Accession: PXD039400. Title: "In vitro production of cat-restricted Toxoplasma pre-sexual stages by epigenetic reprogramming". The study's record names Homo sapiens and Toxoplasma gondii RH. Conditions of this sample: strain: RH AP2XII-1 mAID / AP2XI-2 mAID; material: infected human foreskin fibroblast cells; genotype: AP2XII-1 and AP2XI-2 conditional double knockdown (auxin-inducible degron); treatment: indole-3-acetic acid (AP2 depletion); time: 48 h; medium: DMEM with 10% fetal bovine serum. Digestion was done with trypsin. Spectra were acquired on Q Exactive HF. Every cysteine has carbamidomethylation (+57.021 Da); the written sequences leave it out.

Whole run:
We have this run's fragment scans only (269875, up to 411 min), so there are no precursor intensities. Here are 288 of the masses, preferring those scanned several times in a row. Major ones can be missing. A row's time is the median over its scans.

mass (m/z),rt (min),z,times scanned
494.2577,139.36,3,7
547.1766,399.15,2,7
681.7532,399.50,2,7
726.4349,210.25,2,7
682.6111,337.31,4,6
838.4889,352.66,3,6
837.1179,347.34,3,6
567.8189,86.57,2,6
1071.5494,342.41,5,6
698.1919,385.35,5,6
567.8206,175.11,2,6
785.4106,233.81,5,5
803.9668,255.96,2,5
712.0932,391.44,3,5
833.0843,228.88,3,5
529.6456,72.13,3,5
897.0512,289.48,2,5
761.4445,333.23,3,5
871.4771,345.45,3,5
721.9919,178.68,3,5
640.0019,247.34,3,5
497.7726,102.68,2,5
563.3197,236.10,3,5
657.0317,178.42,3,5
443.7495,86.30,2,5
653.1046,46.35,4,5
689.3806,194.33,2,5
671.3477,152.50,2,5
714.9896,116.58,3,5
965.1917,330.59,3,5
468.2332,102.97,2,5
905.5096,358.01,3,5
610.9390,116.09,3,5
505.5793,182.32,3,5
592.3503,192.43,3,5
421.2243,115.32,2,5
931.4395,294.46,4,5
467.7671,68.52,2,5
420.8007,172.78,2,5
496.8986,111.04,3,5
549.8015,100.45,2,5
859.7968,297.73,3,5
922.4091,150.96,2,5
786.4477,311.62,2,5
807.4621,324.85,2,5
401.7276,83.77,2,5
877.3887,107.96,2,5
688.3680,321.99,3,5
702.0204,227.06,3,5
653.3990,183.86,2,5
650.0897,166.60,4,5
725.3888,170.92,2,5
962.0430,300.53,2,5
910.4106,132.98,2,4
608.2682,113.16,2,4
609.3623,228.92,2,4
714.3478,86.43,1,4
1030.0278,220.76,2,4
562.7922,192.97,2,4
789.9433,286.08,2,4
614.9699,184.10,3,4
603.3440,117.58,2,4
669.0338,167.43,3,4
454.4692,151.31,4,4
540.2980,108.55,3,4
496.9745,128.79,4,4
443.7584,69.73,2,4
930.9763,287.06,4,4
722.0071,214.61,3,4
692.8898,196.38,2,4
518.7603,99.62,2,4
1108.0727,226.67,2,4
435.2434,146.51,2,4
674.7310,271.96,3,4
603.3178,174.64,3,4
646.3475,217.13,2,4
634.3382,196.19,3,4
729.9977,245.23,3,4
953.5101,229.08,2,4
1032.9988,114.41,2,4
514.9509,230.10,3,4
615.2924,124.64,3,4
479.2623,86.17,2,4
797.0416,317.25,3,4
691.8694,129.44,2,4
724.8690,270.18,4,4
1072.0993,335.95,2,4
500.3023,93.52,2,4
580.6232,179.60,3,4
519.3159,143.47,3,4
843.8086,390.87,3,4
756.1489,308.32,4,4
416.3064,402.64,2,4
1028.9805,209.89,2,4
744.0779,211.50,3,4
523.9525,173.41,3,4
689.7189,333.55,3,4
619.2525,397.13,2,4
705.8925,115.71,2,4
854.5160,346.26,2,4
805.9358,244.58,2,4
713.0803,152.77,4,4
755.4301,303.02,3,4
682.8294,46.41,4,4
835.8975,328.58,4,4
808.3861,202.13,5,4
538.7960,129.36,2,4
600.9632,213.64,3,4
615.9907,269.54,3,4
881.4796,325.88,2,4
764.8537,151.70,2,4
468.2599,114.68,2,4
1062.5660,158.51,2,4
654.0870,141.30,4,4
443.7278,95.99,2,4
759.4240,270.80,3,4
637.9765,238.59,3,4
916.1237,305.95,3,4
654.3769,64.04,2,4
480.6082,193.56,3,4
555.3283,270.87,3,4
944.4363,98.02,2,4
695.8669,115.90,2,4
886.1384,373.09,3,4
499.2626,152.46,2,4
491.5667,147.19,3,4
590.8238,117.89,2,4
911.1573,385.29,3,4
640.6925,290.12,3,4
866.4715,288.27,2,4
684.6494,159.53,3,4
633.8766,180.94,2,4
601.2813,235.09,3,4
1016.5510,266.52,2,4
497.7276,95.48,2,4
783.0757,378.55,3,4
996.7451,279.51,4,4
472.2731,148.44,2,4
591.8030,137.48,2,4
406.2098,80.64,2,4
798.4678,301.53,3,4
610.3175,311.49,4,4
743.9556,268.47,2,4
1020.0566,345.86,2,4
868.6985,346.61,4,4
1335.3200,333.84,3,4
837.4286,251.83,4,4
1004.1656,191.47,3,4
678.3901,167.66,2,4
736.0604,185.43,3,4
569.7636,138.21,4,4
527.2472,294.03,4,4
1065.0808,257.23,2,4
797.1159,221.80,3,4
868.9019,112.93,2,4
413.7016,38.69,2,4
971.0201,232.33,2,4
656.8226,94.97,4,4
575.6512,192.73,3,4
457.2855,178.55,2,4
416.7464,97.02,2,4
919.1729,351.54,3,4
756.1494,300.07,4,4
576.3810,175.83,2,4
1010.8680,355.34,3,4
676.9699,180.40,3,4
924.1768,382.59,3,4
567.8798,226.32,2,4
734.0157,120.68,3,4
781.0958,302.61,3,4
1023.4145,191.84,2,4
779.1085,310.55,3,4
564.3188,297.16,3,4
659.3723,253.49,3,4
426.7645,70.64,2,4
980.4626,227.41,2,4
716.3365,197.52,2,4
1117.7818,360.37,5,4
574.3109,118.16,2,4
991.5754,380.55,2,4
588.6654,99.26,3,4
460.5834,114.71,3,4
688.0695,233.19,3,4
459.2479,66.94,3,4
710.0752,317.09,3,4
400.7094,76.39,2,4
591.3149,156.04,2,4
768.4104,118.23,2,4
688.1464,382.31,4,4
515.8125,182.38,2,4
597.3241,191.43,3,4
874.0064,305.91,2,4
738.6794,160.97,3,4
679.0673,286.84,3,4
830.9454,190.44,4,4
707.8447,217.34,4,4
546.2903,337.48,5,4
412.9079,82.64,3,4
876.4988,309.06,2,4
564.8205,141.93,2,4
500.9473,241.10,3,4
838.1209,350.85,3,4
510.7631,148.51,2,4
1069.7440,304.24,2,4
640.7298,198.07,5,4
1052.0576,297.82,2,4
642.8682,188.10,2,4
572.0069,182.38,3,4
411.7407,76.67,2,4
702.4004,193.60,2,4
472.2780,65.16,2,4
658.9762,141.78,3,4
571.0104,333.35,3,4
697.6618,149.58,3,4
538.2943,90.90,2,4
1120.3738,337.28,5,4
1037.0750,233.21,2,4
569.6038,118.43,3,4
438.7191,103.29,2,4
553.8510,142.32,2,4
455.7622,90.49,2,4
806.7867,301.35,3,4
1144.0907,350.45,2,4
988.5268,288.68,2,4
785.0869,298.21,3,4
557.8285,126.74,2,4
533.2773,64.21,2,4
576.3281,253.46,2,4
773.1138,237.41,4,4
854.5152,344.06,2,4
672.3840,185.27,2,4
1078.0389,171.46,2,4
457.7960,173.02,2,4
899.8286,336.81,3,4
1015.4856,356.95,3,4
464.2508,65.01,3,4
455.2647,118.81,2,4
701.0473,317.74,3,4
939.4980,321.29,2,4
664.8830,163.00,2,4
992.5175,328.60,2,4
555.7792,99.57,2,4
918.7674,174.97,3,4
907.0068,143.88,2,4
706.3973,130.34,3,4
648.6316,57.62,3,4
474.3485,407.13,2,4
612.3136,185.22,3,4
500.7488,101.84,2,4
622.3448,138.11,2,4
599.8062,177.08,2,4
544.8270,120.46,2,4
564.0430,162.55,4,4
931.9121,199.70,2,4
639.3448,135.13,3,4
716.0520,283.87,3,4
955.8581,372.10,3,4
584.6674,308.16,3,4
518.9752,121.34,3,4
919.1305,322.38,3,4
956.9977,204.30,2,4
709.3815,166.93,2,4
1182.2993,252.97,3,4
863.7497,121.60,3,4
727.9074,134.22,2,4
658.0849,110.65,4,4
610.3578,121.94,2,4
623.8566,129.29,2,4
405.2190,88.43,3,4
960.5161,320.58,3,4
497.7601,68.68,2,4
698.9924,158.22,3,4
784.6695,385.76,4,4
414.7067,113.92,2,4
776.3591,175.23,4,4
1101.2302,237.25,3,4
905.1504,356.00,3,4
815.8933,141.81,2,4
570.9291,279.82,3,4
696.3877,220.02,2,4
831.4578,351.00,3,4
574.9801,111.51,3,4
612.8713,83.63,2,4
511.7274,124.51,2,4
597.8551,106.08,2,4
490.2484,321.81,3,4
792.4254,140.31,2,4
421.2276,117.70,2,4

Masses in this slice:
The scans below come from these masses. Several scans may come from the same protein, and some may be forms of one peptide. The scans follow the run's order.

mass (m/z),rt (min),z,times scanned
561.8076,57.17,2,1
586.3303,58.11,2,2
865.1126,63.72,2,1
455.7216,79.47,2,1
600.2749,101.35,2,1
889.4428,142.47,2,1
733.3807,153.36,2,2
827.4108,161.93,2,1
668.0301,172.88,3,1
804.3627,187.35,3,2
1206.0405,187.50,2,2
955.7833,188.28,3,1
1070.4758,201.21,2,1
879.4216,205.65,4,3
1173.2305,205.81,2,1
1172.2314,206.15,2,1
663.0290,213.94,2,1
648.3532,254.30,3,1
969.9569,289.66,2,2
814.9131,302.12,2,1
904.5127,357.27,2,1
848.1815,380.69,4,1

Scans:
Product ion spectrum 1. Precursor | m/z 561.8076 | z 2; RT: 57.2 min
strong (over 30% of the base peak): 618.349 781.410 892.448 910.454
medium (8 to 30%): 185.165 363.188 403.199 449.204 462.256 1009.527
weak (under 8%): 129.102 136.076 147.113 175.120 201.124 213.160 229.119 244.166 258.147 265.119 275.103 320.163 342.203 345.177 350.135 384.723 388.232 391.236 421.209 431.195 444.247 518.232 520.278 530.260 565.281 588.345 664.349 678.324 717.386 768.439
Peak identities: 147.113 [y1 +K], 363.188 [y3 +SE], 462.256 [y4 +V], 618.349 [y6 +GV], 781.410 [y7 +Y], 910.454 [y8 +E], 1009.527 [y9 +V], 213.160 [b2 +LV], 342.203 [b3 +E], 129.102 [y1-H2O], 258.147 [y2-H2O], 345.177 [y3-H2O], 444.247 [y4-H2O], 892.448 [y8-H2O], 185.165 [a2], 201.124 [internal VE-CO], 229.119 [internal VE], 320.163 [internal YGV], 350.135 [internal EYG], 449.204 [internal VEYG], 136.076 [imm Y]
Proposed sequence: LVEYGVVSEK
Assignment confidence: 99%

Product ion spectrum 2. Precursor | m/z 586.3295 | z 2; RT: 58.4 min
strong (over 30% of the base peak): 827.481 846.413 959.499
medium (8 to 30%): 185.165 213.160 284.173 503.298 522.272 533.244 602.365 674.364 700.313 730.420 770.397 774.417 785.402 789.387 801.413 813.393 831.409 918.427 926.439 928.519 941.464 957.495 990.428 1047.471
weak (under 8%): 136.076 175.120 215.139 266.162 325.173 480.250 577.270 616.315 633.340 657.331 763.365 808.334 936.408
Peak identities: 284.173 [y2 +HK], 674.364 [y5 +QYV], 789.387 [y6 +D], 846.413 [y7 +G], 959.499 [y8 +L], 480.250 [y8++], 213.160 [b2 +LV], 266.162 [y2-H2O], 657.331 [y5-NH3], 185.165 [a2], 136.076 [imm Y]
Proposed sequence: LVLGDQYVHK
Assignment confidence: 99%

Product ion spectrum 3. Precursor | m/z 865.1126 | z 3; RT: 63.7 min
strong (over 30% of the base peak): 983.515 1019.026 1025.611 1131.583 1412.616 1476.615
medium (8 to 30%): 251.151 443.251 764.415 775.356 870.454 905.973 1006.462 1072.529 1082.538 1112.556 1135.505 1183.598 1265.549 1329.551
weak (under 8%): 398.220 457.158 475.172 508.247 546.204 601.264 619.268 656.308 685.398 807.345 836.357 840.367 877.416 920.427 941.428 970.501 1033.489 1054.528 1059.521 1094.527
Peak identities: 764.415 [y15++], 870.454 [y17++ +PD], 905.973 [y18++ +A], 970.501 [y19++ +E], 1019.026 [y20++ +P], 1054.528 [y21++ +A], 1131.583 [y23++ +PG], 1059.521 [b22-H2O++]
Proposed sequence: TASAPGAPEAPDSSSRPLQTITPGGAR at M+1
Assignment confidence: 90%

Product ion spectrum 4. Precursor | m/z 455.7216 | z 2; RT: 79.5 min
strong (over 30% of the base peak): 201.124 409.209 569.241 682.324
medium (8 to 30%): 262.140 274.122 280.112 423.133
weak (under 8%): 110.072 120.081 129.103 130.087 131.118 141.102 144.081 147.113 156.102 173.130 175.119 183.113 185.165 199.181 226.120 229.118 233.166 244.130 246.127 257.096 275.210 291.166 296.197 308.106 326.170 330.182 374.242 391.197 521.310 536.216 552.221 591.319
Peak identities: 147.113 [y1 +K], 262.140 [y2 +D], 409.209 [y3 +F], 569.241 [y4 +C], 682.324 [y5 +I], 229.118 [b2 +DI], 129.103 [y1-H2O], 130.087 [y1-NH3], 244.130 [y2-H2O], 391.197 [y3-H2O], 201.124 [a2], 246.127 [internal IC-CO], 274.122 [internal IC], 280.112 [internal CF-CO], 308.106 [internal CF], 423.133 [internal CFD], 536.216 [internal ICFD], 120.081 [imm F]
Proposed sequence: DIICFDK
Assignment confidence: 99%

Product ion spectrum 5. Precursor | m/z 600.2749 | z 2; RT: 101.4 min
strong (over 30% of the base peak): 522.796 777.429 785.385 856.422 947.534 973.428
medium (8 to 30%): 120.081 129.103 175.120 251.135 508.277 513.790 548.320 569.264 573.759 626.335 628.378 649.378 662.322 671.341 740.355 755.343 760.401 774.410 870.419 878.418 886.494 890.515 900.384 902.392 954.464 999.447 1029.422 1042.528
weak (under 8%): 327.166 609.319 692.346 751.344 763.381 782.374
Peak identities: 175.120 [y1 +R], 609.319 [y5], 740.355 [y6 +M], 900.384 [y7 +C], 1029.422 [y8 +E], 120.081 [imm F]
Proposed sequence: AVECMGFVMR
Assignment confidence: 90%

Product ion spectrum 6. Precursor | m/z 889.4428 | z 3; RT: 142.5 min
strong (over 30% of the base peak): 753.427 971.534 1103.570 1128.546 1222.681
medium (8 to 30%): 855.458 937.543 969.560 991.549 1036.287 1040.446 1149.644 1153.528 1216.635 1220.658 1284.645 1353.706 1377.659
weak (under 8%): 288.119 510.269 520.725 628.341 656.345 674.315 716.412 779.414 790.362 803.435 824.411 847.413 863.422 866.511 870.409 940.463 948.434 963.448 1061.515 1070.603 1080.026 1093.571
Peak identities: 1103.570 [y11], 1216.635 [y12 +L], 1353.706 [y13 +H], 1080.026 [y21++], 1128.546 [y22++ +P], 1153.528 [b12-NH3]
Proposed sequence: ALGPAPSFDAENAAHLPSSSSLVSSPR at M+1
Assignment confidence: 30%
Next best: something else (70%)

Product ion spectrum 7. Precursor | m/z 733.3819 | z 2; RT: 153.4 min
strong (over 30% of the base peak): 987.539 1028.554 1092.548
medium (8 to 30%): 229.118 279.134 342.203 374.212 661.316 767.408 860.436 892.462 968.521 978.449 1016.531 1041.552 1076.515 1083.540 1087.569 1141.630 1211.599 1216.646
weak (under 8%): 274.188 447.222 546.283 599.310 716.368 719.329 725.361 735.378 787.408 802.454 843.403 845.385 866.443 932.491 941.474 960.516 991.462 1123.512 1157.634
Peak identities: nothing assigned
Proposed sequence: no reliable match

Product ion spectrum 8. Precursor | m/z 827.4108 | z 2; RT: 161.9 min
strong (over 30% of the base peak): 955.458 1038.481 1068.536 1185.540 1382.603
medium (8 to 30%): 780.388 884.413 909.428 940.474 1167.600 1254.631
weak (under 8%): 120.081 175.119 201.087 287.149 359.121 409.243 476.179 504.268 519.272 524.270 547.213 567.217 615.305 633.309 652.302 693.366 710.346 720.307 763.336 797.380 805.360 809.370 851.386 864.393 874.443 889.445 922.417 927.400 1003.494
Peak identities: 409.243 [y3 +YVK], 524.270 [y4 +D], 710.346 [y5 +W], 797.380 [y6 +S], 884.413 [y7 +S], 955.458 [y8 +A], 1068.536 [y9 +L], 1167.600 [y10 +V], 1254.631 [y11 +S], 476.179 [internal SSWD]
Proposed sequence: GAAEASVLASSWDYVK
Assignment confidence: 99%

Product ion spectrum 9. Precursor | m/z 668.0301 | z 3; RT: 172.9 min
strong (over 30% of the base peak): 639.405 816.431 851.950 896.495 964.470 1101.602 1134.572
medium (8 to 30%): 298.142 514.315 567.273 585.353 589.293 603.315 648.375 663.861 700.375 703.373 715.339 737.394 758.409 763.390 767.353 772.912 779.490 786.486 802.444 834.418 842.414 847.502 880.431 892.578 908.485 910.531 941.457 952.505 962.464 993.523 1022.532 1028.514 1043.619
Peak identities: 663.861 [y13++], 737.394 [y14++ +F], 772.912 [y15++ +A], 816.431 [y16++ +S], 851.950 [y17++ +A], 908.485 [y18++ +L], 763.390 [b8], 1022.532 [y10-NH3]
Proposed sequence: VSLASAFSSLPSGRPGAELR
Assignment confidence: 90%

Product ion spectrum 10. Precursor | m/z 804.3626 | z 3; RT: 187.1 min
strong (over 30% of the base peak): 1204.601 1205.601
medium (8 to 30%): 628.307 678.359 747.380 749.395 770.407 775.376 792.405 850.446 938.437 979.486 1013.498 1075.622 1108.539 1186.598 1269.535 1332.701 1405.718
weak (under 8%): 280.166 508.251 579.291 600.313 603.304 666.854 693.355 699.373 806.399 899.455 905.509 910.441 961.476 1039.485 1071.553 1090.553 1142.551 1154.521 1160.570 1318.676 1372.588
Peak identities: 699.373 [y5], 770.407 [y6 +A], 899.455 [y7 +E], 1013.498 [y8 +N], 1142.551 [y9 +E], 1372.588 [y11 +DD], 628.307 [b5], 775.376 [b6 +F], 938.437 [b7 +Y], 1039.485 [b8 +T], 1154.521 [b9 +D], 1269.535 [b10 +D], 600.313 [a5], 747.380 [a6], 910.441 [a7]
Proposed sequence: DRDQLFYTDDENEAFEYLK
Assignment confidence: 99%

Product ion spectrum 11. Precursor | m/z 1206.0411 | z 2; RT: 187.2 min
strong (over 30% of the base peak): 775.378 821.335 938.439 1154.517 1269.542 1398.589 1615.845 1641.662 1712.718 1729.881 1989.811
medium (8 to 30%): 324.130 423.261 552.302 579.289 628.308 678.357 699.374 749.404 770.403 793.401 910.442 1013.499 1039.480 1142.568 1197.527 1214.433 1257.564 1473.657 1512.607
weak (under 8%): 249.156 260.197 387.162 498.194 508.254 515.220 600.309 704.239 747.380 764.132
The same neutral mass as scan 10, at another charge and at about the same time. Recurring here: scan 10's b6, b7, b8, b9, b10, y5, y6 and y8.
Peak identities: 260.197 [y2 +LK], 423.261 [y3 +Y], 552.302 [y4 +E], 699.374 [y5 +F], 770.403 [y6 +A], 1013.499 [y8 +NE], 1257.564 [y10 +DE], 1473.657 [y12 +TD], 387.162 [b3 +DRD], 515.220 [b4 +Q], 628.308 [b5 +L], 775.378 [b6 +F], 938.439 [b7 +Y], 1039.480 [b8 +T], 1154.517 [b9 +D], 1269.542 [b10 +D], 1398.589 [b11 +E], 1512.607 [b12 +N], 1641.662 [b13 +E], 821.335 [b13++], 1712.718 [b14 +A], 498.194 [b4-NH3], 600.309 [a5], 747.380 [a6], 910.442 [a7], 1197.527 [p-NH3++]
Proposed sequence: DRDQLFYTDDENEAFEYLK
Assignment confidence: 99%

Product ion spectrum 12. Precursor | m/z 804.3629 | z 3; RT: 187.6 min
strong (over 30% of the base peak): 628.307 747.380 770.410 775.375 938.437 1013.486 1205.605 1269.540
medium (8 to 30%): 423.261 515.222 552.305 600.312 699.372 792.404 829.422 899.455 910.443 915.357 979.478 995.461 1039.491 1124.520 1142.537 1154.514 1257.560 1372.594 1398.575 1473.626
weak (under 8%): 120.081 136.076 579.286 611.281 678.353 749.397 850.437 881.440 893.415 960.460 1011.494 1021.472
Same neutral mass as scan 11, at another charge and at about the same time. Shared peaks include that scan's b10, b11, y3, y4, y5, y6, y8 and y10.
Peak identities: 423.261 [y3 +YLK], 552.305 [y4 +E], 699.372 [y5 +F], 770.410 [y6 +A], 899.455 [y7 +E], 1013.486 [y8 +N], 1142.537 [y9 +E], 1257.560 [y10 +D], 1372.594 [y11 +D], 515.222 [b4], 628.307 [b5 +L], 775.375 [b6 +F], 938.437 [b7 +Y], 1039.491 [b8 +T], 1154.514 [b9 +D], 1269.540 [b10 +D], 1398.575 [b11 +E], 881.440 [y7-H2O], 1124.520 [y9-H2O], 611.281 [b5-NH3], 1021.472 [b8-H2O], 600.312 [a5], 747.380 [a6], 910.443 [a7], 1011.494 [a8], 120.081 [imm F], 136.076 [imm Y]
Proposed sequence: DRDQLFYTDDENEAFEYLK
Assignment confidence: 99%

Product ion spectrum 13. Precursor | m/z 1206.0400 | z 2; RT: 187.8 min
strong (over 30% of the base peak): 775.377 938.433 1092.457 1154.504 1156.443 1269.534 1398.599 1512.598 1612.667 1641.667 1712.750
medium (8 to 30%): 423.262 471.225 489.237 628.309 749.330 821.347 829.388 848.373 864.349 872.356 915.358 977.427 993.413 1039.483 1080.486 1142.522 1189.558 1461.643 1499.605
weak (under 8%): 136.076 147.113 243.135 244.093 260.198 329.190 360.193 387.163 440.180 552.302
The same neutral mass as scan 10, at another charge. The peaks in common include that scan's b5, b6, b7, b8, b9 and b10.
Peak identities: 147.113 [y1 +K], 260.198 [y2 +L], 423.262 [y3 +Y], 552.302 [y4 +E], 1142.522 [y9], 387.163 [b3 +DRD], 628.309 [b5 +QL], 775.377 [b6 +F], 938.433 [b7 +Y], 1039.483 [b8 +T], 1154.504 [b9 +D], 1269.534 [b10 +D], 1398.599 [b11 +E], 1512.598 [b12 +N], 1641.667 [b13 +E], 821.347 [b13++], 244.093 [internal DQ], 440.180 [internal FEY], 136.076 [imm Y]
Proposed sequence: DRDQLFYTDDENEAFEYLK
Assignment confidence: 99%

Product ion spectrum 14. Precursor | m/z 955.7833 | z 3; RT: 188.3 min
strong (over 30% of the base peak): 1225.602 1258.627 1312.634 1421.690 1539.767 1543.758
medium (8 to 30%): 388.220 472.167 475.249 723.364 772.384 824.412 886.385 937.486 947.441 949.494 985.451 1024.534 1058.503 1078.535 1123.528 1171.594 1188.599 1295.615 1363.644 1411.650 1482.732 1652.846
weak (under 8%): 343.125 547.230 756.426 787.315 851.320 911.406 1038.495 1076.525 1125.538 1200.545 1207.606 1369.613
Peak identities: 947.441 [y9], 1543.758 [y14], 772.384 [y14++], 1058.503 [y20++], 1171.594 [y11-NH3]
Proposed sequence: ACFLGAEGEDSALPEELKSEALGEDAR at M+1
Assignment confidence: 60%
Next best: something else (40%)

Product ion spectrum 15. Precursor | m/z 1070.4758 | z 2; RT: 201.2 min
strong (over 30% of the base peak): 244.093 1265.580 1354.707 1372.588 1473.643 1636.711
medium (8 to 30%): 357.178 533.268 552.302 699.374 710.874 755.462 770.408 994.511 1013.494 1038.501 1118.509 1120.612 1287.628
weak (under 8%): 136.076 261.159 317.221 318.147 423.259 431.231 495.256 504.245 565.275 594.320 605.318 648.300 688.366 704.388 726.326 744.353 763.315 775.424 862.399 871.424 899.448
Against scan 13, the neutral mass is about 271.13 Da lighter. Shared peaks include that scan's y3 and y4. Moved by the same mass: scan 13's b5 to 357.178 (b3 here), b6 to 504.245 (b4 here).
Peak identities: 423.259 [y3 +YLK], 552.302 [y4 +E], 699.374 [y5 +F], 770.408 [y6 +A], 899.448 [y7 +E], 1013.494 [y8 +N], 1372.588 [y11 +DDE], 1473.643 [y12 +T], 1636.711 [y13 +Y], 244.093 [b2 +DQ], 357.178 [b3 +L], 504.245 [b4 +F], 261.159 [internal LF], 136.076 [imm Y]
Proposed sequence: DQLFYTDDENEAFEYLK
Assignment confidence: 99%

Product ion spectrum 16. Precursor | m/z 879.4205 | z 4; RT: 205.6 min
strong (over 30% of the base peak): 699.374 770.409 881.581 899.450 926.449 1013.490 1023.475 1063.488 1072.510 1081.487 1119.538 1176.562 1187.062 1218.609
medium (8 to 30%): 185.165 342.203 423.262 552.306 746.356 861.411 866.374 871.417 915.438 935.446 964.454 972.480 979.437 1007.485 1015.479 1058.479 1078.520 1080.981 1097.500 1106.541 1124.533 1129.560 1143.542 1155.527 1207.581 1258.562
Against scan 11, the neutral mass is about 1103.59 Da heavier. The peaks in common include scan 11's y3, y4, y5, y6 and y8.
Peak identities: 423.262 [y3 +YLK], 552.306 [y4 +E], 699.374 [y5 +F], 770.409 [y6 +A], 899.450 [y7 +E], 1013.490 [y8 +N], 1058.479 [y26+++], 342.203 [b3 +LVE], 1129.560 [b19++], 1187.062 [b20++ +D], 1124.533 [y9-H2O], 185.165 [a2]
Proposed sequence: LVEYGVVSEKDRDQLFYTDDENEAFEYLK
Assignment confidence: 90%

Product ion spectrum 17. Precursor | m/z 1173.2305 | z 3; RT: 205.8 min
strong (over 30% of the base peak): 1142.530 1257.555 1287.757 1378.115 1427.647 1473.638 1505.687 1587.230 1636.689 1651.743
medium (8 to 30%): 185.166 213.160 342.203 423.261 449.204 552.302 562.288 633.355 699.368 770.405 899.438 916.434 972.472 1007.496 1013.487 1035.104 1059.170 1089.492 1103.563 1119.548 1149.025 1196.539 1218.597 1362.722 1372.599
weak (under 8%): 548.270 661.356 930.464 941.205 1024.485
Peak identities: 423.261 [y3 +YLK], 552.302 [y4 +E], 699.368 [y5 +F], 770.405 [y6 +A], 899.438 [y7 +E], 1013.487 [y8 +N], 1142.530 [y9 +E], 1257.555 [y10 +D], 1372.599 [y11 +D], 1473.638 [y12 +T], 1636.689 [y13 +Y], 1378.115 [y22++], 1427.647 [y23++ +V], 1505.687 [y25++ +GV], 1587.230 [y26++ +Y], 1651.743 [y27++ +E], 213.160 [b2 +LV], 342.203 [b3 +E], 562.288 [b5 +YG], 661.356 [b6 +V], 185.166 [a2], 633.355 [a6], 449.204 [internal VEYG]
Proposed sequence: LVEYGVVSEKDRDQLFYTDDENEAFEYLK at M+3
Assignment confidence: 99%

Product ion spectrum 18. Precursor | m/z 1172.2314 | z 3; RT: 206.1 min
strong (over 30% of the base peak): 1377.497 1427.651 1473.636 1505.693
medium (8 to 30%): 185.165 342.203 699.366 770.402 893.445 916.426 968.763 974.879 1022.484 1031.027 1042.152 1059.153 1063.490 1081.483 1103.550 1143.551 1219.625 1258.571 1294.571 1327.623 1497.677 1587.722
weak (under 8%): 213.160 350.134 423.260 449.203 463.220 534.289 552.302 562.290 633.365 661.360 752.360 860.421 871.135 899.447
Same neutral mass as scan 16, at another charge and at about the same time. The peaks in common include that scan's b3, y3, y4, y5, y6 and y7.
Peak identities: 423.260 [y3 +YLK], 552.302 [y4 +E], 699.366 [y5 +F], 770.402 [y6 +A], 899.447 [y7 +E], 1473.636 [y12], 1427.651 [y23++], 1505.693 [y25++ +GV], 213.160 [b2 +LV], 342.203 [b3 +E], 562.290 [b5 +YG], 661.360 [b6 +V], 1219.625 [b11], 534.289 [y4-H2O], 185.165 [a2], 350.134 [internal EYG], 449.203 [internal VEYG]
Proposed sequence: LVEYGVVSEKDRDQLFYTDDENEAFEYLK
Assignment confidence: 90%

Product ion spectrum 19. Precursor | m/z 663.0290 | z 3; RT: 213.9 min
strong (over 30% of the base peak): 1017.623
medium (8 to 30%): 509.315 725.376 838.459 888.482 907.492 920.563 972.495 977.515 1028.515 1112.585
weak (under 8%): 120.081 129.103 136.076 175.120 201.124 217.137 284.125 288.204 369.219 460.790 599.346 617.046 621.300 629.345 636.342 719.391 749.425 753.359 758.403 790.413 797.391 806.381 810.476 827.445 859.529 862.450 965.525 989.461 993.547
Peak identities: 175.120 [y1 +R], 920.563 [y8], 460.790 [y8++], 1017.623 [y9 +P], 509.315 [y9++], 217.137 [a2], 284.125 [internal APD]
Proposed sequence: MLEEAPDALPPLLHVSVR
Assignment confidence: 60%
Next best: something else (40%)

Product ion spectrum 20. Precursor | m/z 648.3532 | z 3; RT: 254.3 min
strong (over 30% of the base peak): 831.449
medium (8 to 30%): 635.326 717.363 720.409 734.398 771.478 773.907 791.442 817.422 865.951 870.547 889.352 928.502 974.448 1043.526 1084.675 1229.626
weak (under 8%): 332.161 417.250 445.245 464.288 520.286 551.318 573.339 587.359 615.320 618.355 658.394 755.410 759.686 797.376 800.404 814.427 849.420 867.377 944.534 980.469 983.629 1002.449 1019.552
Peak identities: 573.339 [y5], 720.409 [y6 +F], 791.442 [y7 +A], 928.502 [y8 +H], 1043.526 [y9 +D], 1229.626 [y11 +SV], 615.320 [y11++], 717.363 [y13++ +GF], 773.907 [y14++ +L], 817.422 [y15++ +S], 865.951 [y16++ +P]
Proposed sequence: LVPSLGFSVDHAFLDAVR
Assignment confidence: 99%

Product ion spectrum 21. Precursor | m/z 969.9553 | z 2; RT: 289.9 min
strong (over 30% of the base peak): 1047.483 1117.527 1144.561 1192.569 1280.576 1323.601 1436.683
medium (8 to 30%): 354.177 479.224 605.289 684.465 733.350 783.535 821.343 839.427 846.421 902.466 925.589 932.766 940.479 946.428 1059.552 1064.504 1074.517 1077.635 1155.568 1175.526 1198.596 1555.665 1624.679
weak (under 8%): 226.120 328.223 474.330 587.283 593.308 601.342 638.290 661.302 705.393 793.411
Peak identities: 605.289 [y5], 733.350 [y6 +Q], 846.421 [y7 +I], 1064.504 [y8 +W[Dioxidation]], 1192.569 [y9 +Q], 1323.601 [y10 +M], 1436.683 [y11 +L], 587.283 [y5-H2O], 1047.483 [y8-NH3], 1175.526 [y9-NH3], 354.177 [b4-H2O]
Proposed sequence: NLSGMLMQW[Dioxidation]IQTEEAR
Assignment confidence: 40%
Next best: something else (60%)

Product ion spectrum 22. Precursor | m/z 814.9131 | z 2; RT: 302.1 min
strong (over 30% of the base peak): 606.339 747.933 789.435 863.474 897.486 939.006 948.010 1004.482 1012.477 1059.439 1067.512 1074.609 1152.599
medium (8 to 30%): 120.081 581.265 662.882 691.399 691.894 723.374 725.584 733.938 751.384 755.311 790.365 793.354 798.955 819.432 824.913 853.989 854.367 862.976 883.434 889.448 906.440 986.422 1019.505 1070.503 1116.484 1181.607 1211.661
Peak identities: nothing assigned
Proposed sequence: no reliable match

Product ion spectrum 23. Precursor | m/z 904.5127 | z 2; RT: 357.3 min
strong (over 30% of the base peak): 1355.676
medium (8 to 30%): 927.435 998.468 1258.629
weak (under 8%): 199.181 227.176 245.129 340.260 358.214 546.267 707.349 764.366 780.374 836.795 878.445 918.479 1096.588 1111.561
Peak identities: 1355.676 [y10], 227.176 [b2 +LL], 340.260 [b3 +L], 199.181 [a2]
Proposed sequence: LLLLVRQTEEYM[Oxidation]RK
Assignment confidence: 60%
Next best: something else (40%)

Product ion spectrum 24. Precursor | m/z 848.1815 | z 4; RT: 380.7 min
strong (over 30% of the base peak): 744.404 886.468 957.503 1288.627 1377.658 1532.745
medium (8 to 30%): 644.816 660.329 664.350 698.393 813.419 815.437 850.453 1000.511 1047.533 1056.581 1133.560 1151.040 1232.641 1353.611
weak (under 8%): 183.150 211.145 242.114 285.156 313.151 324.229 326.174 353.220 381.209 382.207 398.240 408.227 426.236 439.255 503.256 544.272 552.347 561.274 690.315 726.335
Peak identities: 698.393 [y6], 813.419 [y7 +D], 1047.533 [y9 +SF], 1288.627 [y12 +PGS], 644.816 [y12++], 1532.745 [y14 +PF], 1377.658 [y25++], 242.114 [b3 +SGP], 313.151 [b4 +A], 426.236 [b5 +L], 815.437 [b16++], 408.227 [b5-H2O], 285.156 [a4], 398.240 [a5], 183.150 [internal LP-CO], 211.145 [internal LP], 324.229 [internal LPL], 439.255 [internal PLLD]
Proposed sequence: SGPALPLLDLLESDAHDLPFPGSSFDSVLSHR
Assignment confidence: 90%

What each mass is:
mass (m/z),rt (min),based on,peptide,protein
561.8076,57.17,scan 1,LVEYGVVSEK,Lysine decarboxylase family protein (A0A7J6JZT0)
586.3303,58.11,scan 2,LVLGDQYVHK,Lysine decarboxylase family protein (A0A7J6JZT0)
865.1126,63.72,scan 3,TASAPGAPEAPDSSSRPLQTITPGGAR at M+1,Putative SWI2/SNF2 Brahma (V4ZHI4)
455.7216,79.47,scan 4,DIICFDK,Lysine decarboxylase family protein (A0A7J6JZT0)
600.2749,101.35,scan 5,AVECMGFVMR,Putative SWI2/SNF2 Brahma (V4ZHI4)
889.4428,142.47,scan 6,ALGPAPSFDAENAAHLPSSSSLVSSPR at M+1 (only a guess),"Putative SWI2/SNF2 Brahma (V4ZHI4), if the peptide is right"
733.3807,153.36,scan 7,unlabelled,-
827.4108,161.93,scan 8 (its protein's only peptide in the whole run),GAAEASVLASSWDYVK,Mitochondrial pyruvate carrier (B9Q757) (rests on one peptide)
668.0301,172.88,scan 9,VSLASAFSSLPSGRPGAELR,Putative SWI2/SNF2 Brahma (V4ZHI4)
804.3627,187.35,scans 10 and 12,DRDQLFYTDDENEAFEYLK,Lysine decarboxylase family protein (A0A7J6JZT0)
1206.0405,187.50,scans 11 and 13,DRDQLFYTDDENEAFEYLK,Lysine decarboxylase family protein (A0A7J6JZT0)
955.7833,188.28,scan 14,ACFLGAEGEDSALPEELKSEALGEDAR at M+1 (uncertain),"Putative SWI2/SNF2 Brahma (V4ZHI4), if the peptide is right"
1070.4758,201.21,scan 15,DQLFYTDDENEAFEYLK,Lysine decarboxylase family protein (A0A7J6JZT0)
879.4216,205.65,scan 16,LVEYGVVSEKDRDQLFYTDDENEAFEYLK,Lysine decarboxylase family protein (A0A7J6JZT0)
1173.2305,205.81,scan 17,LVEYGVVSEKDRDQLFYTDDENEAFEYLK at M+3,Lysine decarboxylase family protein (A0A7J6JZT0)
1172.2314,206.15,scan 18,LVEYGVVSEKDRDQLFYTDDENEAFEYLK,Lysine decarboxylase family protein (A0A7J6JZT0)
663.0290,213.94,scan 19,MLEEAPDALPPLLHVSVR (uncertain),"Putative SWI2/SNF2 Brahma (V4ZHI4), if the peptide is right"
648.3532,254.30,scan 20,LVPSLGFSVDHAFLDAVR,Putative SWI2/SNF2 Brahma (V4ZHI4)
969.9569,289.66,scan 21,NLSGMLMQW[Dioxidation]IQTEEAR (only a guess),"Lysine decarboxylase family protein (A0A7J6JZT0), if the peptide is right"
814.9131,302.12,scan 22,unlabelled,-
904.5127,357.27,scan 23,LLLLVRQTEEYM[Oxidation]RK (uncertain),"Putative SWI2/SNF2 Brahma (V4ZHI4), if the peptide is right"
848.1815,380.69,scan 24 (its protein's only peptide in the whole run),SGPALPLLDLLESDAHDLPFPGSSFDSVLSHR,Methyltransferase domain-containing protein (A0A125YNW4) (rests on one peptide)

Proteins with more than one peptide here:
- Scans 1, 2, 4, 10, 11, 12, 13, 15, 16, 17 and 18: 6 peptides of Lysine decarboxylase family protein (TGRH88_041240, A0A7J6JZT0, Toxoplasma gondii). These scans cover residues 311-346 and 354-363 of its 397 residues. Scan 21 may belong here too.
- Scans 3, 5, 9 and 20: 4 peptides of Putative SWI2/SNF2 Brahma (BN1205_029060, V4ZHI4, Toxoplasma gondii). These scans cover residues 339-365, 588-605, 2124-2133 and 2363-2382 of its 2667 residues. Scans 6, 14, 19 and 23 may belong here too.